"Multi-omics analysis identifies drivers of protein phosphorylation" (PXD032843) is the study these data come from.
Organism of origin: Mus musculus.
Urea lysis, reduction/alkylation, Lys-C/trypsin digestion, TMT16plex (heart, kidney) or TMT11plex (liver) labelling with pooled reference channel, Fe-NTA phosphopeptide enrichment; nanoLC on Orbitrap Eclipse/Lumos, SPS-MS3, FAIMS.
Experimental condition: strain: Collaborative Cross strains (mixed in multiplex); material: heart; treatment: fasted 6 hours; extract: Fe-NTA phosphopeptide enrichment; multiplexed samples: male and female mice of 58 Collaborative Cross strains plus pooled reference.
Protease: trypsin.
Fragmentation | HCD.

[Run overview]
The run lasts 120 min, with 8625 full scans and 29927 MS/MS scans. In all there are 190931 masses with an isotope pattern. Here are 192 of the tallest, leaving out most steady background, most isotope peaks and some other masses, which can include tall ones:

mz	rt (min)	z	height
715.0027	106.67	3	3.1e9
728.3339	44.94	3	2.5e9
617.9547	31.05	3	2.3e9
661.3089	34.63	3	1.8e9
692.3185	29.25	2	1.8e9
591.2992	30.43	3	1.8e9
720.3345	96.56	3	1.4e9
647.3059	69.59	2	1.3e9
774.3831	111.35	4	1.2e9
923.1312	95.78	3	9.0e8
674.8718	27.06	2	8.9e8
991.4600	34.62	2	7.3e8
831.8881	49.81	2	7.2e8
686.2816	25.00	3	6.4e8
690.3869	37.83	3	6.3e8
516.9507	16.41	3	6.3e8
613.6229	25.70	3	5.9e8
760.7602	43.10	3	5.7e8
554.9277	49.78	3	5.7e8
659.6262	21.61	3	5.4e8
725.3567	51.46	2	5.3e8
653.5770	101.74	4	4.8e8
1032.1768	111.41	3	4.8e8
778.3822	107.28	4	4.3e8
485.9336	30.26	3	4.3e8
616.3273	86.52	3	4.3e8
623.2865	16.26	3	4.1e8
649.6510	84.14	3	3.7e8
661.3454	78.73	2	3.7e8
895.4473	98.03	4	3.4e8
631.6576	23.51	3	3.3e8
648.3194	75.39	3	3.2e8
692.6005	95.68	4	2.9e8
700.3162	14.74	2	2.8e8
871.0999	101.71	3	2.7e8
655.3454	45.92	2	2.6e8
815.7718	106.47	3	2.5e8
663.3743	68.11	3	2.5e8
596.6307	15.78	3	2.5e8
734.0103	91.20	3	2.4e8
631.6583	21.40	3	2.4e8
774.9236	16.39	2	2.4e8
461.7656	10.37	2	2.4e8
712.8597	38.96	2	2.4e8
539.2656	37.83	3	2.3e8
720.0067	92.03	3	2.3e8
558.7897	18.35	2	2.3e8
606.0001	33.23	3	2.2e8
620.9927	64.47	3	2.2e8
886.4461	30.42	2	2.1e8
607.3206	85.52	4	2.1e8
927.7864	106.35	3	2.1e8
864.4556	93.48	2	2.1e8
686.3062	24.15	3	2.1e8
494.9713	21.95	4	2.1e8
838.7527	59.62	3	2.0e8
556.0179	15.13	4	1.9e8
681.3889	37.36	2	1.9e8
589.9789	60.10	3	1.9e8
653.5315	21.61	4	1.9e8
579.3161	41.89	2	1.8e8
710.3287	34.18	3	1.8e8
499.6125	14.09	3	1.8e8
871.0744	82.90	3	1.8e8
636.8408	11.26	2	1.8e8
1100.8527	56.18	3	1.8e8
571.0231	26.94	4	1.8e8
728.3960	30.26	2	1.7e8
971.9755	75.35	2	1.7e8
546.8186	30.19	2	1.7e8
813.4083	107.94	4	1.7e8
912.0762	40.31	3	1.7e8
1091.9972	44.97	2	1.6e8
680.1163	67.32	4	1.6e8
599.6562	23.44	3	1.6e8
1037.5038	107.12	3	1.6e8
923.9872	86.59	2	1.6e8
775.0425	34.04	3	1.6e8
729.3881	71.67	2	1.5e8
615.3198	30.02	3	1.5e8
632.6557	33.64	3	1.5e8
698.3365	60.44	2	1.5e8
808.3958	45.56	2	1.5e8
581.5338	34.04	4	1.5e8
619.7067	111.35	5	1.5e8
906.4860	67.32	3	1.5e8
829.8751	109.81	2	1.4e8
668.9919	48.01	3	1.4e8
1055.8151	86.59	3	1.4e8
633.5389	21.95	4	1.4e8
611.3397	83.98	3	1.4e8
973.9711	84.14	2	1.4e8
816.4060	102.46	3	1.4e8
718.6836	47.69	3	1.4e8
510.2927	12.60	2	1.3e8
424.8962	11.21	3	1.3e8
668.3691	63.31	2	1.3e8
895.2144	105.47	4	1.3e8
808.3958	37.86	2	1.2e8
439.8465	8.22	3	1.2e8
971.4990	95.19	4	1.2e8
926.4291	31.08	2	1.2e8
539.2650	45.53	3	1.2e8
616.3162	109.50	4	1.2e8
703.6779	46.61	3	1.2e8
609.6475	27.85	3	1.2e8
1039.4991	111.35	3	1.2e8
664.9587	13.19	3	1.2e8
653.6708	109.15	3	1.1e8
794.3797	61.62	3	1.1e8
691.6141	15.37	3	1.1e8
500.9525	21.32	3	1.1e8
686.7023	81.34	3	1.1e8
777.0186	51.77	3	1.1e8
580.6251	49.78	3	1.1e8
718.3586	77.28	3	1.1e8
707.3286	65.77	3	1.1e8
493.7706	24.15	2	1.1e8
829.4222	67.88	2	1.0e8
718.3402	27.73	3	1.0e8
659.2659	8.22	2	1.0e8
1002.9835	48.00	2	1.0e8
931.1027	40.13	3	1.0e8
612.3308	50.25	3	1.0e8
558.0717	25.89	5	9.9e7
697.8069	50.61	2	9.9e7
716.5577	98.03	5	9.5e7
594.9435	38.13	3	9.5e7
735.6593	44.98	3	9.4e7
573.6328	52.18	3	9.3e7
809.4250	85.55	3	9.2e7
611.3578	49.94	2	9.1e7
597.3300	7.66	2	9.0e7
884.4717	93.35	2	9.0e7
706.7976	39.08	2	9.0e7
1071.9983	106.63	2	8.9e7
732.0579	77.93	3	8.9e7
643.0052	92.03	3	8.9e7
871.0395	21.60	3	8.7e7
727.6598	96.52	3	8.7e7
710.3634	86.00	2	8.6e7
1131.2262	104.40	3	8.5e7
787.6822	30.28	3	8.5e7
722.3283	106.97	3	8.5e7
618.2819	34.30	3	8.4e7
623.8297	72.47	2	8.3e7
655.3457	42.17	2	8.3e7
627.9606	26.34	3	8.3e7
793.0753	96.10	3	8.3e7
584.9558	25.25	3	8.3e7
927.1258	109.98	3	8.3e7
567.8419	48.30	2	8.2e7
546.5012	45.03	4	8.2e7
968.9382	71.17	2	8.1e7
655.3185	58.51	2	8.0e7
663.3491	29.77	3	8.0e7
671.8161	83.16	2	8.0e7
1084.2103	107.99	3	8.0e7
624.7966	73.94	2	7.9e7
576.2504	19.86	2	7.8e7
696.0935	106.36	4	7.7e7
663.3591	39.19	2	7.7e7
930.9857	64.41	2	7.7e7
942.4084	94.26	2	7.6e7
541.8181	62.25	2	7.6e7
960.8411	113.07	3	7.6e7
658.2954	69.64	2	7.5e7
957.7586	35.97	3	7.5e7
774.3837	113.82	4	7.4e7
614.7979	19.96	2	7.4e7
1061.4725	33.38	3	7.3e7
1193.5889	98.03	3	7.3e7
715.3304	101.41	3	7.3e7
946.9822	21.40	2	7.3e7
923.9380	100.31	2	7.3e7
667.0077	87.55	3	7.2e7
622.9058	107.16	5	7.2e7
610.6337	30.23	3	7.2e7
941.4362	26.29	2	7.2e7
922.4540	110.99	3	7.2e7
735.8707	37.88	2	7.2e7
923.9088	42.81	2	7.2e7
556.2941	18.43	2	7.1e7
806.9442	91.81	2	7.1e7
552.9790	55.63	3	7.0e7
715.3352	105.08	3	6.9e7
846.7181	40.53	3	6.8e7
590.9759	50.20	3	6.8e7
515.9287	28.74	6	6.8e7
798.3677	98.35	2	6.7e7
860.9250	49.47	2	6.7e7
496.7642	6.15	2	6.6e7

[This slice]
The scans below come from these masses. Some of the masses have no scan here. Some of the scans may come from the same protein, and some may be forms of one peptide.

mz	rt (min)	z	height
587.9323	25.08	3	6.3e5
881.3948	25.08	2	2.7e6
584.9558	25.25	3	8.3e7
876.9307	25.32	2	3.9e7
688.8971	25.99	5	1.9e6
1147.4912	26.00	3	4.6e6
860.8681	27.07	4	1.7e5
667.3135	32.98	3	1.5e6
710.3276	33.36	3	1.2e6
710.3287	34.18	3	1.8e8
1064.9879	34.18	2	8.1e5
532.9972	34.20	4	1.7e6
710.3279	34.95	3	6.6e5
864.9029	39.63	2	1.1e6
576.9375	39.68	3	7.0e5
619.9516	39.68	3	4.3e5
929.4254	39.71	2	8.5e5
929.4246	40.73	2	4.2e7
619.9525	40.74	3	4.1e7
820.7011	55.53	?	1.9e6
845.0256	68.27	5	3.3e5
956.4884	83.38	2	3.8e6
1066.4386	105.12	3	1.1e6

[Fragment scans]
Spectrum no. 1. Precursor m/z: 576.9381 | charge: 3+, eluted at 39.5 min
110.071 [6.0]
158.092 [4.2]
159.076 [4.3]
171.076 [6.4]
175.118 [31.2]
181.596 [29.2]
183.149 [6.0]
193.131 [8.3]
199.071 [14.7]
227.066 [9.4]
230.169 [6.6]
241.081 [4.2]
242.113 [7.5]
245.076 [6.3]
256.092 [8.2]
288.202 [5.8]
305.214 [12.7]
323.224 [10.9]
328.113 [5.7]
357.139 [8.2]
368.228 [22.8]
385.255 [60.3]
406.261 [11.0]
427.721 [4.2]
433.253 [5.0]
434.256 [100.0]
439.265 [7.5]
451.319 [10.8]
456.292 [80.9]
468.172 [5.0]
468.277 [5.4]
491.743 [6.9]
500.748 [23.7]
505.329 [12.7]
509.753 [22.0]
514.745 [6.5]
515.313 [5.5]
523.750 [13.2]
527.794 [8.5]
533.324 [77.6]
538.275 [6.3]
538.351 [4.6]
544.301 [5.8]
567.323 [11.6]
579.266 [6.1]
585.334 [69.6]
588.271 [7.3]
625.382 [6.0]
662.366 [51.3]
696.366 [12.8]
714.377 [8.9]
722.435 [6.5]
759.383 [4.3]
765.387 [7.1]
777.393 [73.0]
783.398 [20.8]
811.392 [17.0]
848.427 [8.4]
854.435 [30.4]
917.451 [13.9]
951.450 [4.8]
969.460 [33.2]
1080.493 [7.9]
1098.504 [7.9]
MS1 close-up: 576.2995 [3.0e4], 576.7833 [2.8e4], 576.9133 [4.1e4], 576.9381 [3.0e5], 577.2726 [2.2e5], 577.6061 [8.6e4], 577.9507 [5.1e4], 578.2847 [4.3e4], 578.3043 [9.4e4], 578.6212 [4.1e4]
Top hit: [TMTpro]-EVEDAS[Phospho]EEAPLR
Posterior probability: 0.99
Peak assignments: y1 = 175.12, y2 = 288.20, y3 = 385.26, y3^2 = 193.13, y4 = 456.29, y5 = 585.33, y6 = 714.38, b1 = 434.26, b2 = 533.32, b3 = 662.37, b4 = 777.39, b5 = 848.43, y1-17 = 158.09, y3-17 = 368.23, y4-17 = 439.27, y5-18 = 567.32, y6-18 = 696.37, y7-98 = 783.40, y8-98 = 854.44, y8-98^2 = 427.72, y9-98 = 969.46, y10-98 = 1098.50, b2-18 = 515.31, b4-18 = 759.38, b6-98 = 917.45, a1 = 406.26, a2 = 505.33, int. ED-18 = 227.07, int. ED = 245.08, whole tag = 305.21

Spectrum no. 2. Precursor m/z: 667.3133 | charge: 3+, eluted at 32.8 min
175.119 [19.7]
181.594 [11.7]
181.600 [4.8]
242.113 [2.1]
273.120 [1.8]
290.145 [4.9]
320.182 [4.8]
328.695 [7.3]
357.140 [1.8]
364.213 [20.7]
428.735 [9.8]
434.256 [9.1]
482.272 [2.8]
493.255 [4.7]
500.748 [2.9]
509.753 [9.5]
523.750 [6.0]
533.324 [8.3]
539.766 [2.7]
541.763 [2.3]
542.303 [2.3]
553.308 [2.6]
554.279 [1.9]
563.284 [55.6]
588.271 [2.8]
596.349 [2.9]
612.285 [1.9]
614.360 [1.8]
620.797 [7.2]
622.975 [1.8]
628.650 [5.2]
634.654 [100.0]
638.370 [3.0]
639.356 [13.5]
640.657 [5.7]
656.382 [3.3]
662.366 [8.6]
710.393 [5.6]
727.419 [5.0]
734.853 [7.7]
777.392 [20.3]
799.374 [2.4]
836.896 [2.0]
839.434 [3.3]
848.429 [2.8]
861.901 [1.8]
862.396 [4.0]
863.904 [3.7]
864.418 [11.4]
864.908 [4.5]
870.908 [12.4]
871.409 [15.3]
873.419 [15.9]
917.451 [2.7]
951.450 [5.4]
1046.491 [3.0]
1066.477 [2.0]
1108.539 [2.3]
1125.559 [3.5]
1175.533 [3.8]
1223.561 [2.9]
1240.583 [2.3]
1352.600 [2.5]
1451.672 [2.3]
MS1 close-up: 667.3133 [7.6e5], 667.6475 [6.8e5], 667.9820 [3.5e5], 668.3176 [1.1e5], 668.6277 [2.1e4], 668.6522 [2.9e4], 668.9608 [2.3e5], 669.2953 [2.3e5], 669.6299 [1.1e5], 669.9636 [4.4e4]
Against scan 1, this peptide measures about 271.13 Da heavier. Shared peaks include that scan's b1, b2, b3, b4, b5 and y1. Shifted by that mass, divided by the ion's charge: scan 1's y3 to 656.38 (y5 here), y3^2 to 328.70 (y5^2 here), y4 to 727.42 (y6 here).
Top hit: [TMTpro]-EVEDAS[Phospho]EEAPLRDR
Posterior probability: 0.99
Peak assignments: y1 = 175.12, y2 = 290.15, y5 = 656.38, y5^2 = 328.70, y6 = 727.42, y6^2 = 364.21, y7^2 = 428.74, y8^2 = 493.26, b1 = 434.26, b2 = 533.32, b3 = 662.37, b4 = 777.39, b5 = 848.43, y2-17 = 273.12, y4-17 = 542.30, y5-18 = 638.37, y5-17 = 639.36, y5-17^2 = 320.18, y6-17 = 710.39, y7-17 = 839.43, y10-98 = 1125.56, y10-98^2 = 563.28, y11-98 = 1240.58, y11-98^2 = 620.80, y13-98^2 = 734.85, b6-98 = 917.45, b7-98 = 1046.49, b8-98 = 1175.53, b13-98^2 = 864.42, precursor-98^3 = 634.65, int. PLRD = 482.27

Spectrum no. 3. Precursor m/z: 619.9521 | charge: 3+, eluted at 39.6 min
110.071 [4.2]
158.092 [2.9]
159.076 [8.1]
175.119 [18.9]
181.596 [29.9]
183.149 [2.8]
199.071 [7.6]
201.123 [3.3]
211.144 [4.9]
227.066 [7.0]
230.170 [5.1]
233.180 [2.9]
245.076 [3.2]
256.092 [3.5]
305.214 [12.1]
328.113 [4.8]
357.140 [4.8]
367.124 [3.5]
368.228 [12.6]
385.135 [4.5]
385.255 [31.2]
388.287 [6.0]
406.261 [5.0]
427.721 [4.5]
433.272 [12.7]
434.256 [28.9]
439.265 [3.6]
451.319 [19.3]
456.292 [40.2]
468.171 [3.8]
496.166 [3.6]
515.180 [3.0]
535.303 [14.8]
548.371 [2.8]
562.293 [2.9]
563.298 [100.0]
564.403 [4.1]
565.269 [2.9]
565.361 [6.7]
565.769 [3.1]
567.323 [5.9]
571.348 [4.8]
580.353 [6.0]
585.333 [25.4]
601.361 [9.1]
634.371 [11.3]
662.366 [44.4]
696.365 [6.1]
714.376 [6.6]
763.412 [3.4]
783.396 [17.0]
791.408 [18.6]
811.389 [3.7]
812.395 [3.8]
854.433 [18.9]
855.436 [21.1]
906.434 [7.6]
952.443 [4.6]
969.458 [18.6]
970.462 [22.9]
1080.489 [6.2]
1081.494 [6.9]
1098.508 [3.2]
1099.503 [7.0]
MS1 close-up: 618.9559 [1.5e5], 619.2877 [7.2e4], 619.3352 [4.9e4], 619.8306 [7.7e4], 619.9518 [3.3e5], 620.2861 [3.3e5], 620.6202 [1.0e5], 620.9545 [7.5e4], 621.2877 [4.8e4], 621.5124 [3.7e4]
Against scan 1, this peptide measures about 129.04 Da heavier. The two peak together, so the shorter may have broken off the longer in the ion source. Shared peaks include scan 1's b1, y1, y3, y4, y5 and y6. Moved by the same mass: that scan's b2 to 662.37 (b3 here), b3 to 791.41 (b4 here), b4 to 906.43 (b5 here).
Top hit: [TMTpro]-EEVEDAS[Phospho]EEAPLR
Posterior probability: 0.99
Peak assignments: y1 = 175.12, y3 = 385.26, y4 = 456.29, y5 = 585.33, y6 = 714.38, b1 = 434.26, b2 = 563.30, b3 = 662.37, b4 = 791.41, b5 = 906.43, y1-17 = 158.09, y3-17 = 368.23, y4-17 = 439.27, y5-18 = 567.32, y6-18 = 696.37, y7-98 = 783.40, y8-98 = 854.43, y8-98^2 = 427.72, y9-98 = 969.46, y10-98 = 1098.51, a1 = 406.26, a2 = 535.30, a3 = 634.37, a4 = 763.41, int. PL-28 = 183.15, int. PL = 211.14, int. ED-18 = 227.07, int. ED = 245.08, whole tag = 305.21

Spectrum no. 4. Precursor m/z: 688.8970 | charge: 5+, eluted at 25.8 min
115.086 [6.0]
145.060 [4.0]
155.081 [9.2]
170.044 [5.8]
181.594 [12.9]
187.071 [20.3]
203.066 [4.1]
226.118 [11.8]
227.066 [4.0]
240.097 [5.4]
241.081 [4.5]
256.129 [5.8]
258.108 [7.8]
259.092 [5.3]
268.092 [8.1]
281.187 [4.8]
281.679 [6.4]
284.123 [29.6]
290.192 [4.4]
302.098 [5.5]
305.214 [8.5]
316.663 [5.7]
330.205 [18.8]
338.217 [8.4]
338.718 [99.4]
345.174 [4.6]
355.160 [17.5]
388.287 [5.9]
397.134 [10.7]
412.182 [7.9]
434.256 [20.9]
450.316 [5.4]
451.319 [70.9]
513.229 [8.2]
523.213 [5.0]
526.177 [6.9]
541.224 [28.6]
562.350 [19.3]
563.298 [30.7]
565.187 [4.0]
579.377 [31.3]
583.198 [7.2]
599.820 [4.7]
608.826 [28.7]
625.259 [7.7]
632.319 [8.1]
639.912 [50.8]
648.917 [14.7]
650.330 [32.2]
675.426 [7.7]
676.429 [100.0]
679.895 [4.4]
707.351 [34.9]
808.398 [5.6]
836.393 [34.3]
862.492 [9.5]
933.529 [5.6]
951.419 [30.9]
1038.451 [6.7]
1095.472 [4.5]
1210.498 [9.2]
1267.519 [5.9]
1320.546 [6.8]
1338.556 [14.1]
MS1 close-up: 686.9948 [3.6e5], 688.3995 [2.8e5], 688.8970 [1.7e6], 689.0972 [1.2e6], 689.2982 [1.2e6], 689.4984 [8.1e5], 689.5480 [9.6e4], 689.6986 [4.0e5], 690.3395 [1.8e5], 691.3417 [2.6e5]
Top hit: [TMTpro]-EESGEDSGDGASSEEEGST[Phospho]PGEAGEPQK[TMTpro]
Posterior probability: 0.40
Alternative assignments: [TMTpro]-EESGEDSGDGASS[Phospho]EEEGSTPGEAGEPQK[TMTpro], probability 0.25; [TMTpro]-EESGEDSGDGASSEEEGS[Phospho]TPGEAGEPQK[TMTpro], probability 0.20; [TMTpro]-EESGEDSGDGAS[Phospho]SEEEGSTPGEAGEPQK[TMTpro], probability 0.15
Peak assignments (best match): y1 = 451.32, y2 = 579.38, y2^2 = 290.19, y3 = 676.43, y3^2 = 338.72, y5 = 862.49, y6 = 933.53, y9^2 = 608.83, b1 = 434.26, b2 = 563.30, b3 = 650.33, b4 = 707.35, b5 = 836.39, b6 = 951.42, b7 = 1038.45, b8 = 1095.47, b9 = 1210.50, b10 = 1267.52, b11 = 1338.56, y2-17 = 562.35, y2-17^2 = 281.68, y3-17^2 = 330.21, y9-18^2 = 599.82, b3-18 = 632.32, b11-18 = 1320.55, a5 = 808.40, int. SG = 145.06, int. PG = 155.08, int. GE = 187.07, int. DS = 203.07, int. PQ = 226.12, int. GEA-18 = 240.10, int. EE-18 = 241.08, int. GEA = 258.11, int. EE = 259.09, int. PGE = 284.12, int. GED = 302.10, int. EPQ = 355.16, int. GEPQ = 412.18, int. PGEAGE = 541.22, whole tag = 305.21

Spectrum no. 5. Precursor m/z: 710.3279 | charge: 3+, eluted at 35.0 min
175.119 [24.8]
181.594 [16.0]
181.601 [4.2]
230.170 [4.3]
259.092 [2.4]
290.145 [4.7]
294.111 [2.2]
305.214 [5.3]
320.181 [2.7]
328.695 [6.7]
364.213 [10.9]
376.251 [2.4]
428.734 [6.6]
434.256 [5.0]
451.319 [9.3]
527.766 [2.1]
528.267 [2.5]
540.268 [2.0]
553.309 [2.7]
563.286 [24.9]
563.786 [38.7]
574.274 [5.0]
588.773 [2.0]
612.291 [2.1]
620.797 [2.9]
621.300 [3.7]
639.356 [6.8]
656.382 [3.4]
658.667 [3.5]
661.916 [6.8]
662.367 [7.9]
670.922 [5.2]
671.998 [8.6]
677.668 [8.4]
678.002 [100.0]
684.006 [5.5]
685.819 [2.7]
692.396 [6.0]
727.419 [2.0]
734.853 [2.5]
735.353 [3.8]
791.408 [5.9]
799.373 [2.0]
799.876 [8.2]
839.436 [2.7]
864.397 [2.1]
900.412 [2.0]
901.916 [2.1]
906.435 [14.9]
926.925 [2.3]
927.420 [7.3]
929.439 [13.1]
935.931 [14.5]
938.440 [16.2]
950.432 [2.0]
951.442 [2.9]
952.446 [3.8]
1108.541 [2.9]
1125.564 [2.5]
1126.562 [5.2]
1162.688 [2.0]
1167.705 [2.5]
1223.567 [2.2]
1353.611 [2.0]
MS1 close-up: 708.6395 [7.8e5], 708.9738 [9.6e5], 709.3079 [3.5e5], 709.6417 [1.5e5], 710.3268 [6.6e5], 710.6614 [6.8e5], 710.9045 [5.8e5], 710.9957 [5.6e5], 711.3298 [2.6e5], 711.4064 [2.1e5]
Relative to scan 2, this peptide measures about 129.04 Da heavier. Recurring here: that scan's b1, y1, y2, y5, y5^2, y6, y6^2 and y7^2. Moved by the same mass: that scan's b2 to 662.37 (b3 here), b3 to 791.41 (b4 here), b4 to 906.44 (b5 here).
Top hit: [TMTpro]-EEVEDAS[Phospho]EEAPLRDR
Posterior probability: 0.99
Peak assignments: y1 = 175.12, y2 = 290.15, y5 = 656.38, y5^2 = 328.70, y6 = 727.42, y6^2 = 364.21, y7^2 = 428.73, b1 = 434.26, b3 = 662.37, b4 = 791.41, b5 = 906.44, y5-17 = 639.36, y5-17^2 = 320.18, y7-17 = 839.44, y9-98^2 = 527.77, y10-98 = 1125.56, y10-98^2 = 563.29, y11-98^2 = 620.80, y13-98^2 = 734.85, y14-98^2 = 799.37, precursor-98^3 = 677.67, whole tag = 305.21, y9-98^2 M+1 = 528.27, y11-98^2 M+1 = 621.30, y13-98^2 M+1 = 735.35

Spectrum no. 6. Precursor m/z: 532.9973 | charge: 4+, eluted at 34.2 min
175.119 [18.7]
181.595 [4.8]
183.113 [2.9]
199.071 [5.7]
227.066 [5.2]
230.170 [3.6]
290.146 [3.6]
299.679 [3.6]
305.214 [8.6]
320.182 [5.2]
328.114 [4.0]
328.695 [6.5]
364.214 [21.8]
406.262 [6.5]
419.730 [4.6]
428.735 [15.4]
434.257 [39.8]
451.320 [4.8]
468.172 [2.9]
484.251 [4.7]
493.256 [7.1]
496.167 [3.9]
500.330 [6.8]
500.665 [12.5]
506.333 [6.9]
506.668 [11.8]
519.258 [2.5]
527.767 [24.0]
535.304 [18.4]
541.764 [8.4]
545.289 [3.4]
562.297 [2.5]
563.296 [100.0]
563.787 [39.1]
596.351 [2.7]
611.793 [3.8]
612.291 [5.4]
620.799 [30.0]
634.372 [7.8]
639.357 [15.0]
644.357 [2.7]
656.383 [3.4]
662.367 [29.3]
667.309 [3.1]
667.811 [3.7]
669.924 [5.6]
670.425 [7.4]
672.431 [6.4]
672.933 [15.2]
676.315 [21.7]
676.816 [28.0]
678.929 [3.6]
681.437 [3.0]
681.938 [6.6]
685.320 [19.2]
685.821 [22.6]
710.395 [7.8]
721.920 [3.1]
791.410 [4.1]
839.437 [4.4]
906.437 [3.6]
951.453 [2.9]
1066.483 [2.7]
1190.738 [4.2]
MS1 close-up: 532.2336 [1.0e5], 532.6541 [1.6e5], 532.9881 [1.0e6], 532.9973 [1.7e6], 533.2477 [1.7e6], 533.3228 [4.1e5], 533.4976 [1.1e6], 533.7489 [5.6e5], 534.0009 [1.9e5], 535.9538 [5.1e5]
Same neutral mass as scan 5, at another charge. Shared peaks include scan 5's b4, b5, y1, y2, y5, y5^2, y6^2 and y7^2.
Top hit: [TMTpro]-EEVEDAS[Phospho]EEAPLRDR
Posterior probability: 0.99
Peak assignments: y1 = 175.12, y2 = 290.15, y5 = 656.38, y5^2 = 328.70, y6^2 = 364.21, y7^2 = 428.74, y8^2 = 493.26, b1 = 434.26, b2 = 563.30, b3 = 662.37, b4 = 791.41, b5 = 906.44, y5-17 = 639.36, y5-17^2 = 320.18, y6-17 = 710.40, y7-17 = 839.44, y7-18^2 = 419.73, y8-18^2 = 484.25, y9-98^2 = 527.77, y11-98^2 = 620.80, y12-98^2 = 685.32, b2-18 = 545.29, b3-18 = 644.36, a1 = 406.26, a2 = 535.30, a3 = 634.37, whole tag = 305.21, y12-98^2 M+1 = 685.82

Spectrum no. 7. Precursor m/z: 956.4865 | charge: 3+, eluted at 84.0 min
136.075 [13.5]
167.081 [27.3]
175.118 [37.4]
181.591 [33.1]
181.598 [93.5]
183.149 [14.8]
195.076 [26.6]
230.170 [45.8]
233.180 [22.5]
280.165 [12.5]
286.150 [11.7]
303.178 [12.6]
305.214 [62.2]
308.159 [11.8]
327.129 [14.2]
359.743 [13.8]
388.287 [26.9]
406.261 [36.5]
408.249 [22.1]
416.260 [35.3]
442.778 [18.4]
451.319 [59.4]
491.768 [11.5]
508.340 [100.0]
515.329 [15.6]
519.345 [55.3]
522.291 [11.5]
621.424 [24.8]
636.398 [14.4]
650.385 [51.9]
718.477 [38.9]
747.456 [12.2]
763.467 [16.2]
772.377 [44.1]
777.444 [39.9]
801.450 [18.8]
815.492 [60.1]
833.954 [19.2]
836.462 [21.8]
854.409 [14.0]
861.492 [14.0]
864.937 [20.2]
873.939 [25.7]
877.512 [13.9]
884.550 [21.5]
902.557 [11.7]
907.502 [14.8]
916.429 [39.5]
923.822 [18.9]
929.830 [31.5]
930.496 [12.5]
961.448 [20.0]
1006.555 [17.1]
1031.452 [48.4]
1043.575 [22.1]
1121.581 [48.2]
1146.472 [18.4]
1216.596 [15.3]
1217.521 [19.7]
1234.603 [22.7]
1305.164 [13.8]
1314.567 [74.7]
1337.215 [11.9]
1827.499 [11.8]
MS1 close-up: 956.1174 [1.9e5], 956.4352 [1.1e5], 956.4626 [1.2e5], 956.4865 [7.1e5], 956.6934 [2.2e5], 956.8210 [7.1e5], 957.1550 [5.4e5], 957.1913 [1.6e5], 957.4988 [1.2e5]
Top hit: [TMTpro]-TLMLNEDK[TMTpro]PADDY[Phospho]SAVLQR
Posterior probability: 0.98
Peak assignments: y1 = 175.12, y2 = 303.18, y3 = 416.26, y4 = 515.33, y7 = 916.43, y8 = 1031.45, y9 = 1146.47, y10 = 1217.52, y11 = 1314.57, y12^2 = 873.94, b1 = 406.26, b2 = 519.35, b3 = 650.39, b4 = 763.47, b5 = 877.51, b6 = 1006.56, b7 = 1121.58, b8^2 = 777.44, b10^2 = 861.49, y2-17 = 286.15, y12-18^2 = 864.94, precursor-98^3 = 923.82, Y immonium = 136.08, whole tag = 305.21

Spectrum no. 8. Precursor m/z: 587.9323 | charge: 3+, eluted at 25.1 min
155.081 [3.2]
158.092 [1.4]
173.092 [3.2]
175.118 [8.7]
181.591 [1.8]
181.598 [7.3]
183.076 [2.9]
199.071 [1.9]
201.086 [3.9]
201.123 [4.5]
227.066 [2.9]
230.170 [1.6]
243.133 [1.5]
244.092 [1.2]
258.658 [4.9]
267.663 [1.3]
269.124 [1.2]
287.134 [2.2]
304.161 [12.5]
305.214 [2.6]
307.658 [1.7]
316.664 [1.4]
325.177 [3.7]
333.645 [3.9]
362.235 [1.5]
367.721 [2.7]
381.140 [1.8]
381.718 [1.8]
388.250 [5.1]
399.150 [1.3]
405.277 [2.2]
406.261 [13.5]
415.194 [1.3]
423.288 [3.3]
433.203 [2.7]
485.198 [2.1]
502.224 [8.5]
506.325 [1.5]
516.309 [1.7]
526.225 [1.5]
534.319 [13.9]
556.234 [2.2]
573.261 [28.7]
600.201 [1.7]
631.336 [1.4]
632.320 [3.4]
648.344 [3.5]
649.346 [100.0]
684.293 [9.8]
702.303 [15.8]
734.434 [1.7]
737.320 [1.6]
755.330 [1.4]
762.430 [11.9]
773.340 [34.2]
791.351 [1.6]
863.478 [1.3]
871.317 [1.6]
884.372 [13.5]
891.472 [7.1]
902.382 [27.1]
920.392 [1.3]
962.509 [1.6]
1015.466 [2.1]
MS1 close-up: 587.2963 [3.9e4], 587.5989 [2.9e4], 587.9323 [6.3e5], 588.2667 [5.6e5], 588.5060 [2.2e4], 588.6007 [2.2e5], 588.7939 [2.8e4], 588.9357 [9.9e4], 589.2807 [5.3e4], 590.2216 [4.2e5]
Top hit: [TMTpro]-TQDIEAEAS[Phospho]EER
Posterior probability: 0.99
Peak assignments: y1 = 175.12, y2 = 304.16, y3 = 433.20, y4 = 600.20, y7 = 871.32, b1 = 406.26, b2 = 534.32, b3 = 649.35, b4 = 762.43, b5 = 891.47, b6 = 962.51, y1-17 = 158.09, y2-17 = 287.13, y3-18 = 415.19, y4-98 = 502.22, y5-98 = 573.26, y6-98 = 702.30, y7-98 = 773.34, y8-98 = 902.38, y9-98 = 1015.47, b2-18 = 516.31, b3-18 = 631.34, b3-17 = 632.32, a2 = 506.33, a4 = 734.43, a5 = 863.48, int. EA-28 = 173.09, int. EA-18 = 183.08, int. EA = 201.09, int. IE = 243.13, int. QD = 244.09, whole tag = 305.21

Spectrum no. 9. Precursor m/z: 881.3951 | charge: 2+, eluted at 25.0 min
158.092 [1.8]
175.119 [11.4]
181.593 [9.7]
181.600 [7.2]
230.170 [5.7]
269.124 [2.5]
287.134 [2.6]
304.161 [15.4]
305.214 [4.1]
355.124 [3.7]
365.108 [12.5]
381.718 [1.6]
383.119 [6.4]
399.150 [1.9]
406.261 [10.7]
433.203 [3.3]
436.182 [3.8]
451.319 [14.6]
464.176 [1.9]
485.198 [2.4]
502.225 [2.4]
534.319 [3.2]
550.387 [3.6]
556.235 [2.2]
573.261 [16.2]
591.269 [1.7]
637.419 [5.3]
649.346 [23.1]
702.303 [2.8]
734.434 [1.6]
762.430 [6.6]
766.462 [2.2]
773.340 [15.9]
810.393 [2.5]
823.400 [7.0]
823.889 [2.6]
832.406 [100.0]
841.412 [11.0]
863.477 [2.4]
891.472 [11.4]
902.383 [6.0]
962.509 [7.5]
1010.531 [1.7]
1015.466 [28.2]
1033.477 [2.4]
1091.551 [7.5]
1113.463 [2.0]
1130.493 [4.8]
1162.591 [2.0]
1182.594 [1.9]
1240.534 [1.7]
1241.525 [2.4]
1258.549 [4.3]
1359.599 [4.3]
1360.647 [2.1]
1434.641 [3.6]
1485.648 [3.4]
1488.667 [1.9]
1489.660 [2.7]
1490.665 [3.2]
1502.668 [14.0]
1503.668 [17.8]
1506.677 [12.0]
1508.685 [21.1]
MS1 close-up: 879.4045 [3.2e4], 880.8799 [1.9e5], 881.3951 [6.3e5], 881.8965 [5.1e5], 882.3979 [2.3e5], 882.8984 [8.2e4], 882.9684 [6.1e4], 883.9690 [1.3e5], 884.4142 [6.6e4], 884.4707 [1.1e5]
The same neutral mass as scan 8, in a different charge state and at about the same time. Recurring here: that scan's b2, b3, b4, b5, b6, y1, y2 and y3.
Top hit: [TMTpro]-TQDIEAEAS[Phospho]EER
Posterior probability: 0.99
Peak assignments: y1 = 175.12, y2 = 304.16, y3 = 433.20, b1 = 406.26, b2 = 534.32, b3 = 649.35, b4 = 762.43, b5 = 891.47, b6 = 962.51, b7 = 1091.55, b8 = 1162.59, y1-17 = 158.09, y2-17 = 287.13, y4-98 = 502.23, y5-98 = 573.26, y6-98 = 702.30, y7-98 = 773.34, y8-98 = 902.38, y9-98 = 1015.47, y10-98 = 1130.49, y11-98 = 1258.55, b10-98 = 1360.65, a4 = 734.43, a5 = 863.48, precursor-98^2 = 832.41, whole tag = 305.21

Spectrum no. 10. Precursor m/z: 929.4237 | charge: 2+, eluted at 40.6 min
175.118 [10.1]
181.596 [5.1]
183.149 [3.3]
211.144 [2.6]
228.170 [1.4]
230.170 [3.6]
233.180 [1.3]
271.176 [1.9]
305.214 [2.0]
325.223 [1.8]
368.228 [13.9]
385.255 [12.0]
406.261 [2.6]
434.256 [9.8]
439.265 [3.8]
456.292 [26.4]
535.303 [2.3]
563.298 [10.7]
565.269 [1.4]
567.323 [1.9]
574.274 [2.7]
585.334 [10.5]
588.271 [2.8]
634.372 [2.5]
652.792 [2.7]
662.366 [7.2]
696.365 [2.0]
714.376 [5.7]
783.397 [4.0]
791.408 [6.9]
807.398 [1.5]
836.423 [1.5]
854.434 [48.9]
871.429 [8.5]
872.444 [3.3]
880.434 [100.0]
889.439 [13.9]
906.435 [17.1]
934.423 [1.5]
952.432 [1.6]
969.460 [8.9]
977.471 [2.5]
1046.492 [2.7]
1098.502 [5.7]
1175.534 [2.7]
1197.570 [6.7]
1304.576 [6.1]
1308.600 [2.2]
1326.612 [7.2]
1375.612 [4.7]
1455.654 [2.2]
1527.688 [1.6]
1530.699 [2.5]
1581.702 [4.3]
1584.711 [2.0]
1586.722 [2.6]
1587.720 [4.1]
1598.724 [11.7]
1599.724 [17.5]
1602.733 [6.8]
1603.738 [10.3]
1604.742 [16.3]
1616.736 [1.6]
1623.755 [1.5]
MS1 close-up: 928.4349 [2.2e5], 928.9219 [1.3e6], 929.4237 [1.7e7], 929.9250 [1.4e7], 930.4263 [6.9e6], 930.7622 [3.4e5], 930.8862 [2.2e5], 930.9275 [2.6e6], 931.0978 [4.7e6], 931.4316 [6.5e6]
The same neutral mass as scan 3, in a different charge state. The peaks in common include that scan's b3, b4, b5, y1, y3, y4, y5 and y6.
Top hit: [TMTpro]-EEVEDAS[Phospho]EEAPLR
Posterior probability: 0.99
Peak assignments: y1 = 175.12, y3 = 385.26, y4 = 456.29, y5 = 585.33, y6 = 714.38, b1 = 434.26, b2 = 563.30, b3 = 662.37, b4 = 791.41, b5 = 906.44, b6 = 977.47, y2-17 = 271.18, y3-17 = 368.23, y4-17 = 439.27, y5-18 = 567.32, y6-18 = 696.37, y7-98 = 783.40, y8-98 = 854.43, y9-98 = 969.46, y10-98 = 1098.50, y11-98 = 1197.57, y12-98 = 1326.61, b7-98 = 1046.49, b8-98 = 1175.53, b9-98 = 1304.58, b10-98 = 1375.61, a1 = 406.26, a2 = 535.30, a3 = 634.37, precursor-98^2 = 880.43, int. PL-28 = 183.15, int. PL = 211.14, whole tag = 305.21

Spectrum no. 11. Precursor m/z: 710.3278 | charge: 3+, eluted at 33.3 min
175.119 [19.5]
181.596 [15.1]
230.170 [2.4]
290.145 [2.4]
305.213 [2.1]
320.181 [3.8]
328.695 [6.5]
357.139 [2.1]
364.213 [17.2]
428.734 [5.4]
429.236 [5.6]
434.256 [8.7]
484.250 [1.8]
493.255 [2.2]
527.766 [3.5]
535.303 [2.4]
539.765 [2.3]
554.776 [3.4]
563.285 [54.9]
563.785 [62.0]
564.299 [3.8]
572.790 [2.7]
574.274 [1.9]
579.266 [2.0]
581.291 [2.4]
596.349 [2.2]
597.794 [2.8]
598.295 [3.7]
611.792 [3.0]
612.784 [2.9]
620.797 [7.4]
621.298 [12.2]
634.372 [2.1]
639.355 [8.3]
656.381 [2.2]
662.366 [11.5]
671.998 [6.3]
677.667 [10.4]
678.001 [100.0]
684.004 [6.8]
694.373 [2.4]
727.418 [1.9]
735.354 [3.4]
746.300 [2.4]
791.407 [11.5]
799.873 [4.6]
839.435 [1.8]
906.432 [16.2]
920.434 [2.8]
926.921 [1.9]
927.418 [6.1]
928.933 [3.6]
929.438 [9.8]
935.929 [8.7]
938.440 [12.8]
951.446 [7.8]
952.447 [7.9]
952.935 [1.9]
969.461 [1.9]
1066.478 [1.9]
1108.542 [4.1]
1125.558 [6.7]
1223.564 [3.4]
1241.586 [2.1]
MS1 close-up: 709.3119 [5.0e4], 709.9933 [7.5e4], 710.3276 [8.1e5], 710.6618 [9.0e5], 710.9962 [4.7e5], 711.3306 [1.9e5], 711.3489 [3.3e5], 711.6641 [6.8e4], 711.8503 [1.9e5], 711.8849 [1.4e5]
Same precursor as scan 5, but 2 min earlier. Shared peaks include scan 5's b5, y1, y2, y5, y5^2, y6, y6^2 and y7^2.
Top hit: [TMTpro]-EEVEDAS[Phospho]EEAPLRDR
Posterior probability: 0.99
Peak assignments: y1 = 175.12, y2 = 290.15, y5 = 656.38, y5^2 = 328.70, y6 = 727.42, y6^2 = 364.21, y7^2 = 428.73, y8^2 = 493.26, b1 = 434.26, b3 = 662.37, b4 = 791.41, b5 = 906.43, y5-17 = 639.36, y5-17^2 = 320.18, y7-17 = 839.44, y8-18^2 = 484.25, y9-98^2 = 527.77, y10-98 = 1125.56, y10-98^2 = 563.29, y11-98^2 = 620.80, a2 = 535.30, a3 = 634.37, precursor-98^3 = 677.67, whole tag = 305.21, y7^2 M+1 = 429.24, y10-98^2 M+1 = 563.79

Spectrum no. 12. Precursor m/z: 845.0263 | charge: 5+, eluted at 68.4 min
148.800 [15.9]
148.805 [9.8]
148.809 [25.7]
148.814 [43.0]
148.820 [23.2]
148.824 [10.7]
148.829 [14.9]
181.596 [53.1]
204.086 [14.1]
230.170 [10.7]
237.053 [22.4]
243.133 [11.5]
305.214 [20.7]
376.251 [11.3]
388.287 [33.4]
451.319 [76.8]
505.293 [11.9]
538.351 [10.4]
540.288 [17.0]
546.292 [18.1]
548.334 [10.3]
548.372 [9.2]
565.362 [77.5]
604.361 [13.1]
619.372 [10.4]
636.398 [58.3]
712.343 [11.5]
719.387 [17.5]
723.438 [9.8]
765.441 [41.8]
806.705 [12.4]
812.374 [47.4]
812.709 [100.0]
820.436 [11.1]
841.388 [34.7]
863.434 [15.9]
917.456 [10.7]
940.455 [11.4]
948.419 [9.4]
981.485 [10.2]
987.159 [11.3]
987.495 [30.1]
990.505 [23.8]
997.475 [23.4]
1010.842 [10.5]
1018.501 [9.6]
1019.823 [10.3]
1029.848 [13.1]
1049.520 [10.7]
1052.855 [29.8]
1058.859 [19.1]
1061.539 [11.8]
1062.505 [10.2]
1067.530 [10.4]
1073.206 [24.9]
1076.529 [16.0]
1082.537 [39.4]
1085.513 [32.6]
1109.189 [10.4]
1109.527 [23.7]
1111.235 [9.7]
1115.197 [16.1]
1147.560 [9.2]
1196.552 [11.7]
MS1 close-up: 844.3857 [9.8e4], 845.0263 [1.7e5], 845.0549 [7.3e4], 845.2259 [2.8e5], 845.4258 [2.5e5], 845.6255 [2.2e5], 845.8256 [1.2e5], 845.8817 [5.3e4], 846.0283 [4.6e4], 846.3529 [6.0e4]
Top hit: [TMTpro]-AEVDTES[Phospho]GEK[TMTpro]VEDQGEPRPSLDAGSAIEANK[TMTpro]
Posterior probability: 0.90
Alternative assignments: [TMTpro]-AEVDT[Phospho]ESGEK[TMTpro]VEDQGEPRPSLDAGSAIEANK[TMTpro], probability 0.05
Peak assignments (best match): y1 = 451.32, y2 = 565.36, y3 = 636.40, y4 = 765.44, b1 = 376.25, b2 = 505.29, b3 = 604.36, b4 = 719.39, b5 = 820.44, b11^2 = 917.46, b16^2 = 1196.55, b21^3 = 981.49, b22^3 = 1019.82, b24^3 = 1062.51, b26^3 = 1115.20, y2-17 = 548.33, y3-17 = 619.37, b7-98 = 1018.50, b13-98^2 = 990.51, b16-98^2 = 1147.56, whole tag = 305.21

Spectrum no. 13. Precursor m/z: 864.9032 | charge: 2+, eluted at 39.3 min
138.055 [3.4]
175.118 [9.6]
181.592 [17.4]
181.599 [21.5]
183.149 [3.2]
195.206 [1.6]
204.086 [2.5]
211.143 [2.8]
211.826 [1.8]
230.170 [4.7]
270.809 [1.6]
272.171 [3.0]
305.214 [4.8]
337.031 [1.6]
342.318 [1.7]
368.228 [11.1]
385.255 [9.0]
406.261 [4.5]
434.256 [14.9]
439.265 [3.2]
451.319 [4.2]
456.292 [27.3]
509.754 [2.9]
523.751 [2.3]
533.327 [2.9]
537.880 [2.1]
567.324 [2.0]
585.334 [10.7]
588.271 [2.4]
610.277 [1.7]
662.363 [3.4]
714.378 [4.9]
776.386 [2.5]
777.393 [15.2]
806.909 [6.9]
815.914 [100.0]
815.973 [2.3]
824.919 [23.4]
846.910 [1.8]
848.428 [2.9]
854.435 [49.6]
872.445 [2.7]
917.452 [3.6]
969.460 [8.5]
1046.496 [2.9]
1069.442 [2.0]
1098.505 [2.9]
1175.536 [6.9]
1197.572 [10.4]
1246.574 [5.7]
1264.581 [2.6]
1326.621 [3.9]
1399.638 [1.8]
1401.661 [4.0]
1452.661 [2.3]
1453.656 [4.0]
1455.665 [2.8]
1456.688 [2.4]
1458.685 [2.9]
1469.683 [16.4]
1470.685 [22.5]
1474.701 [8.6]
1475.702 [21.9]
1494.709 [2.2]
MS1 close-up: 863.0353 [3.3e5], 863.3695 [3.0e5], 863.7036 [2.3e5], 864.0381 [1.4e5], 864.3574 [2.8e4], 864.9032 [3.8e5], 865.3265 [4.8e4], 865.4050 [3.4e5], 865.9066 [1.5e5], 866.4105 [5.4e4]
Same neutral mass as scan 1, in a different charge state and at about the same time. Recurring here: scan 1's b3, b4, b5, y1, y3, y4, y5 and y6.
Top hit: [TMTpro]-EVEDAS[Phospho]EEAPLR
Posterior probability: 0.99
Peak assignments: y1 = 175.12, y3 = 385.26, y4 = 456.29, y5 = 585.33, y6 = 714.38, b1 = 434.26, b2 = 533.33, b3 = 662.36, b4 = 777.39, b5 = 848.43, y3-17 = 368.23, y4-17 = 439.27, y5-18 = 567.32, y8-98 = 854.44, y9-98 = 969.46, y10-98 = 1098.51, y11-98 = 1197.57, b6-98 = 917.45, b7-98 = 1046.50, b8-98 = 1175.54, b9-98 = 1246.57, a1 = 406.26, precursor-98^2 = 815.91, int. PL-28 = 183.15, int. PL = 211.14, whole tag = 305.21

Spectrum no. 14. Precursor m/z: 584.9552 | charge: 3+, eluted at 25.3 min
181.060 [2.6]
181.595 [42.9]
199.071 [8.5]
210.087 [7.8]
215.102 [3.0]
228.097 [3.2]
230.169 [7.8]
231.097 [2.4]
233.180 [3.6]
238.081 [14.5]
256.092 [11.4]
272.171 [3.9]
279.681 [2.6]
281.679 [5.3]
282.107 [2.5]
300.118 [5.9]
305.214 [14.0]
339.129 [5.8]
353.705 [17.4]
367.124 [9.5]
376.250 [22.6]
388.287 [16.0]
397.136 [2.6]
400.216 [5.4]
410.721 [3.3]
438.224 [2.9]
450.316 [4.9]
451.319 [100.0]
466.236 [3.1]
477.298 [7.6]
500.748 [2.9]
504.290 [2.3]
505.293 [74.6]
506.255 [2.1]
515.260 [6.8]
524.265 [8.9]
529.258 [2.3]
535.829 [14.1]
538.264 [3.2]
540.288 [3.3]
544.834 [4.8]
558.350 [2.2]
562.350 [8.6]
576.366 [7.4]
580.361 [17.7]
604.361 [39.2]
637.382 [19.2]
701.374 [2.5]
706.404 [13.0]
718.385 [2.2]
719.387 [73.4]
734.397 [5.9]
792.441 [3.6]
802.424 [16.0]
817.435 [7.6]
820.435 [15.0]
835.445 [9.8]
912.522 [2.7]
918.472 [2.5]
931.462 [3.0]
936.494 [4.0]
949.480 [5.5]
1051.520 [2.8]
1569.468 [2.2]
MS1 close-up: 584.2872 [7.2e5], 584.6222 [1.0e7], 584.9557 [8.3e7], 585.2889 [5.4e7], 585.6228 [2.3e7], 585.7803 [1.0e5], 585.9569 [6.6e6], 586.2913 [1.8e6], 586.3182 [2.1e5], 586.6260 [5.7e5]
Relative to scan 12, the neutral mass is about 2468.25 Da lighter. The peaks in common include scan 12's b1, b2, b3, b4, b5 and y1.
Top hit: [TMTpro]-AEVDTES[Phospho]GEK[TMTpro]
Posterior probability: 0.99
Peak assignments: y1 = 451.32, y2 = 580.36, y3 = 637.38, b1 = 376.25, b2 = 505.29, b3 = 604.36, b4 = 719.39, b5 = 820.44, b6 = 949.48, y2-18 = 562.35, y2-18^2 = 281.68, y4-98 = 706.40, y4-98^2 = 353.71, y5-98 = 835.45, y6-98 = 936.49, y7-98 = 1051.52, b4-18 = 701.37, b5-18 = 802.42, b6-18 = 931.46, a2 = 477.30, a3 = 576.37, a5 = 792.44, int. VD = 215.10, int. TE = 231.10, whole tag = 305.21

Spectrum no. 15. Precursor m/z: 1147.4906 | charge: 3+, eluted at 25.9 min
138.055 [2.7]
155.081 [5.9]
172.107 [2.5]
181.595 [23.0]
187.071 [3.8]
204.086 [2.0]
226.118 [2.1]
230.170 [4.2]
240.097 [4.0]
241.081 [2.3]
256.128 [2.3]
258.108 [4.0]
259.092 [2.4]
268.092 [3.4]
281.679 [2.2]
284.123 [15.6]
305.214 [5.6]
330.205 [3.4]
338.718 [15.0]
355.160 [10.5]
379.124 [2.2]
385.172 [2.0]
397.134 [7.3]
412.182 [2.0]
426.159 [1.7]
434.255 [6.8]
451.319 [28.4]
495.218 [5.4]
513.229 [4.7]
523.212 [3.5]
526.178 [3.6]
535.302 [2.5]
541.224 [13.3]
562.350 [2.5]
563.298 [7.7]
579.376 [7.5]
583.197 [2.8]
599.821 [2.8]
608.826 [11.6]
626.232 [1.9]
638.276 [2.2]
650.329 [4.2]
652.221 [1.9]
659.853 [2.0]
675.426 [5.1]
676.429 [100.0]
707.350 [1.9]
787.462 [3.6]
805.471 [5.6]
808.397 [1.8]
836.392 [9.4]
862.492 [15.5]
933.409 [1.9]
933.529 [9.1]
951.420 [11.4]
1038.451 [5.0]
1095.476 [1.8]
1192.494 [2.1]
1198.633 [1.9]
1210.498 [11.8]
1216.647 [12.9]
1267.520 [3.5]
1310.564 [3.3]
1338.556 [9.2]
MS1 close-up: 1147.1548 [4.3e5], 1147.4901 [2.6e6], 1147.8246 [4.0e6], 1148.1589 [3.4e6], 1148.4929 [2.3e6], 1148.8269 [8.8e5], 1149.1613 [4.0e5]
Top hit: [TMTpro]-EESGEDSGDGASSEEEGST[Phospho]PGEAGEPQK[TMTpro]
Posterior probability: 0.45
Alternative assignments: [TMTpro]-EESGEDSGDGASSEEEGS[Phospho]TPGEAGEPQK[TMTpro], probability 0.20; [TMTpro]-EESGEDSGDGASS[Phospho]EEEGSTPGEAGEPQK[TMTpro], probability 0.20; [TMTpro]-EESGEDSGDGAS[Phospho]SEEEGSTPGEAGEPQK[TMTpro], probability 0.15
Peak assignments (best match): y1 = 451.32, y2 = 579.38, y3 = 676.43, y3^2 = 338.72, y4 = 805.47, y5 = 862.49, y6 = 933.53, y9 = 1216.65, y9^2 = 608.83, b1 = 434.26, b2 = 563.30, b3 = 650.33, b4 = 707.35, b5 = 836.39, b6 = 951.42, b7 = 1038.45, b8 = 1095.48, b9 = 1210.50, b10 = 1267.52, b11 = 1338.56, y2-17 = 562.35, y2-17^2 = 281.68, y3-17^2 = 330.21, y4-18 = 787.46, y9-18 = 1198.63, y9-18^2 = 599.82, b6-18 = 933.41, b9-18 = 1192.49, a2 = 535.30, a5 = 808.40, a11 = 1310.56, int. PG = 155.08, int. GE = 187.07, int. PQ = 226.12, int. GEA-18 = 240.10, int. EE-18 = 241.08, int. GEA = 258.11, int. EE = 259.09, int. PGE = 284.12, int. EPQ = 355.16, int. GEPQ = 412.18, int. PGEAGE = 541.22, whole tag = 305.21

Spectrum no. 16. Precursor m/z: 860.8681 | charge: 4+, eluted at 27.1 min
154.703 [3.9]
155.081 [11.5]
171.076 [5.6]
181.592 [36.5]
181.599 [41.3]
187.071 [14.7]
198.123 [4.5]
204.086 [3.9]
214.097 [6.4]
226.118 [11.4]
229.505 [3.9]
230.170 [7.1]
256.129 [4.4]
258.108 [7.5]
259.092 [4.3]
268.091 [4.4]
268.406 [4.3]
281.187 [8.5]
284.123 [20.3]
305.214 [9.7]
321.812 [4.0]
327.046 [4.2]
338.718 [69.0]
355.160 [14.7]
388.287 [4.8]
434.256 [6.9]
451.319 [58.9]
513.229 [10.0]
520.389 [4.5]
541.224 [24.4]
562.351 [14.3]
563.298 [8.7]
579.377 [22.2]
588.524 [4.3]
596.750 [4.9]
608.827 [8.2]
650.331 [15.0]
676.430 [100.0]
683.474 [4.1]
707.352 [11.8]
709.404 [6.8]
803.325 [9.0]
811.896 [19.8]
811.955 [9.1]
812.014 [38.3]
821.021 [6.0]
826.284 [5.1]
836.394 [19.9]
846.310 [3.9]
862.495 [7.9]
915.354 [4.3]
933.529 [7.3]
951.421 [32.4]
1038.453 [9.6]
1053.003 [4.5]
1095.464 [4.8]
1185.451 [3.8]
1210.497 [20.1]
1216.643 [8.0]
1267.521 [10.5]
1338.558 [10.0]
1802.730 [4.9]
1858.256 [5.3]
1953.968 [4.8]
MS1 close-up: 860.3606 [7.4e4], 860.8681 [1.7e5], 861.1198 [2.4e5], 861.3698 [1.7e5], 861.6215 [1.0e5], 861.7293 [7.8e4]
Top hit: [TMTpro]-EESGEDSGDGASSEEEGST[Phospho]PGEAGEPQK[TMTpro]
Posterior probability: 0.35
Alternative assignments: [TMTpro]-EESGEDSGDGASS[Phospho]EEEGSTPGEAGEPQK[TMTpro], probability 0.20; [TMTpro]-EESGEDSGDGAS[Phospho]SEEEGSTPGEAGEPQK[TMTpro], probability 0.20; [TMTpro]-EESGEDSGDGASSEEEGS[Phospho]TPGEAGEPQK[TMTpro], probability 0.20
Peak assignments (best match): y1 = 451.32, y2 = 579.38, y3 = 676.43, y3^2 = 338.72, y5 = 862.50, y6 = 933.53, y9 = 1216.64, y9^2 = 608.83, b1 = 434.26, b2 = 563.30, b3 = 650.33, b4 = 707.35, b5 = 836.39, b6 = 951.42, b7 = 1038.45, b8 = 1095.46, b9 = 1210.50, b10 = 1267.52, b11 = 1338.56, y2-17 = 562.35, int. PG = 155.08, int. GE = 187.07, int. PQ-28 = 198.12, int. PQ = 226.12, int. GEA = 258.11, int. EE = 259.09, int. PGE = 284.12, int. EPQ = 355.16, int. PGEAGE = 541.22, whole tag = 305.21

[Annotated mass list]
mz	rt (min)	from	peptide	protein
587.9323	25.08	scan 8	[TMTpro]-TQDIEAEAS[Phospho]EER	Srl
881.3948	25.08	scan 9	[TMTpro]-TQDIEAEAS[Phospho]EER	Srl
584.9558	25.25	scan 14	[TMTpro]-AEVDTES[Phospho]GEK[TMTpro]	Srl
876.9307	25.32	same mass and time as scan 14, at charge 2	[TMTpro]-AEVDTES[Phospho]GEK[TMTpro]	Srl
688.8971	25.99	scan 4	[TMTpro]-EESGEDSGDGASSEEEGST[Phospho]PGEAGEPQK[TMTpro] (site uncertain)	Srl
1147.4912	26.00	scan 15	[TMTpro]-EESGEDSGDGASSEEEGST[Phospho]PGEAGEPQK[TMTpro] (site uncertain)	Srl
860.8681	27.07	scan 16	[TMTpro]-EESGEDSGDGASSEEEGST[Phospho]PGEAGEPQK[TMTpro] (site uncertain)	Srl
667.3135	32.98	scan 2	[TMTpro]-EVEDAS[Phospho]EEAPLRDR	Srl (or a close relative)
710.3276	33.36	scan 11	[TMTpro]-EEVEDAS[Phospho]EEAPLRDR	Srl
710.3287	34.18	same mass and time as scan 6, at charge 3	[TMTpro]-EEVEDAS[Phospho]EEAPLRDR	Srl
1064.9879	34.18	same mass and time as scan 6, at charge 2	[TMTpro]-EEVEDAS[Phospho]EEAPLRDR	Srl
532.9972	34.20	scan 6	[TMTpro]-EEVEDAS[Phospho]EEAPLRDR	Srl
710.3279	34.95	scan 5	[TMTpro]-EEVEDAS[Phospho]EEAPLRDR	Srl
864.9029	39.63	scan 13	[TMTpro]-EVEDAS[Phospho]EEAPLR	Srl (or a close relative)
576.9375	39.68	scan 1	[TMTpro]-EVEDAS[Phospho]EEAPLR	Srl (or a close relative)
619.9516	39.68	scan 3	[TMTpro]-EEVEDAS[Phospho]EEAPLR	Srl
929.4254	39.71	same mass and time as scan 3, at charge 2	[TMTpro]-EEVEDAS[Phospho]EEAPLR	Srl
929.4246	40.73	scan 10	[TMTpro]-EEVEDAS[Phospho]EEAPLR	Srl
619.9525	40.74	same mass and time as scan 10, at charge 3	[TMTpro]-EEVEDAS[Phospho]EEAPLR	Srl
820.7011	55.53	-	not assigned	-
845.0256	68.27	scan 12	[TMTpro]-AEVDTES[Phospho]GEK[TMTpro]VEDQGEPRPSLDAGSAIEANK[TMTpro] (site uncertain)	Srl
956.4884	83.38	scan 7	[TMTpro]-TLMLNEDK[TMTpro]PADDY[Phospho]SAVLQR	Srl (or a close relative)
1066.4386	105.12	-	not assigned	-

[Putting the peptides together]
- Scans 1, 2, 3, 4, 5, 6, 7, 8, 9, 10, 11, 12, 13, 14, 15 and 16: 9 peptides of Isoform 2 of Sarcalumenin (Srl, Q7TQ48-1). These scans cover residues 298-328, 379-406, 434-445, 458-472 and 478-496 of its 910 residues. 3 of the peptides could also come from a close relative.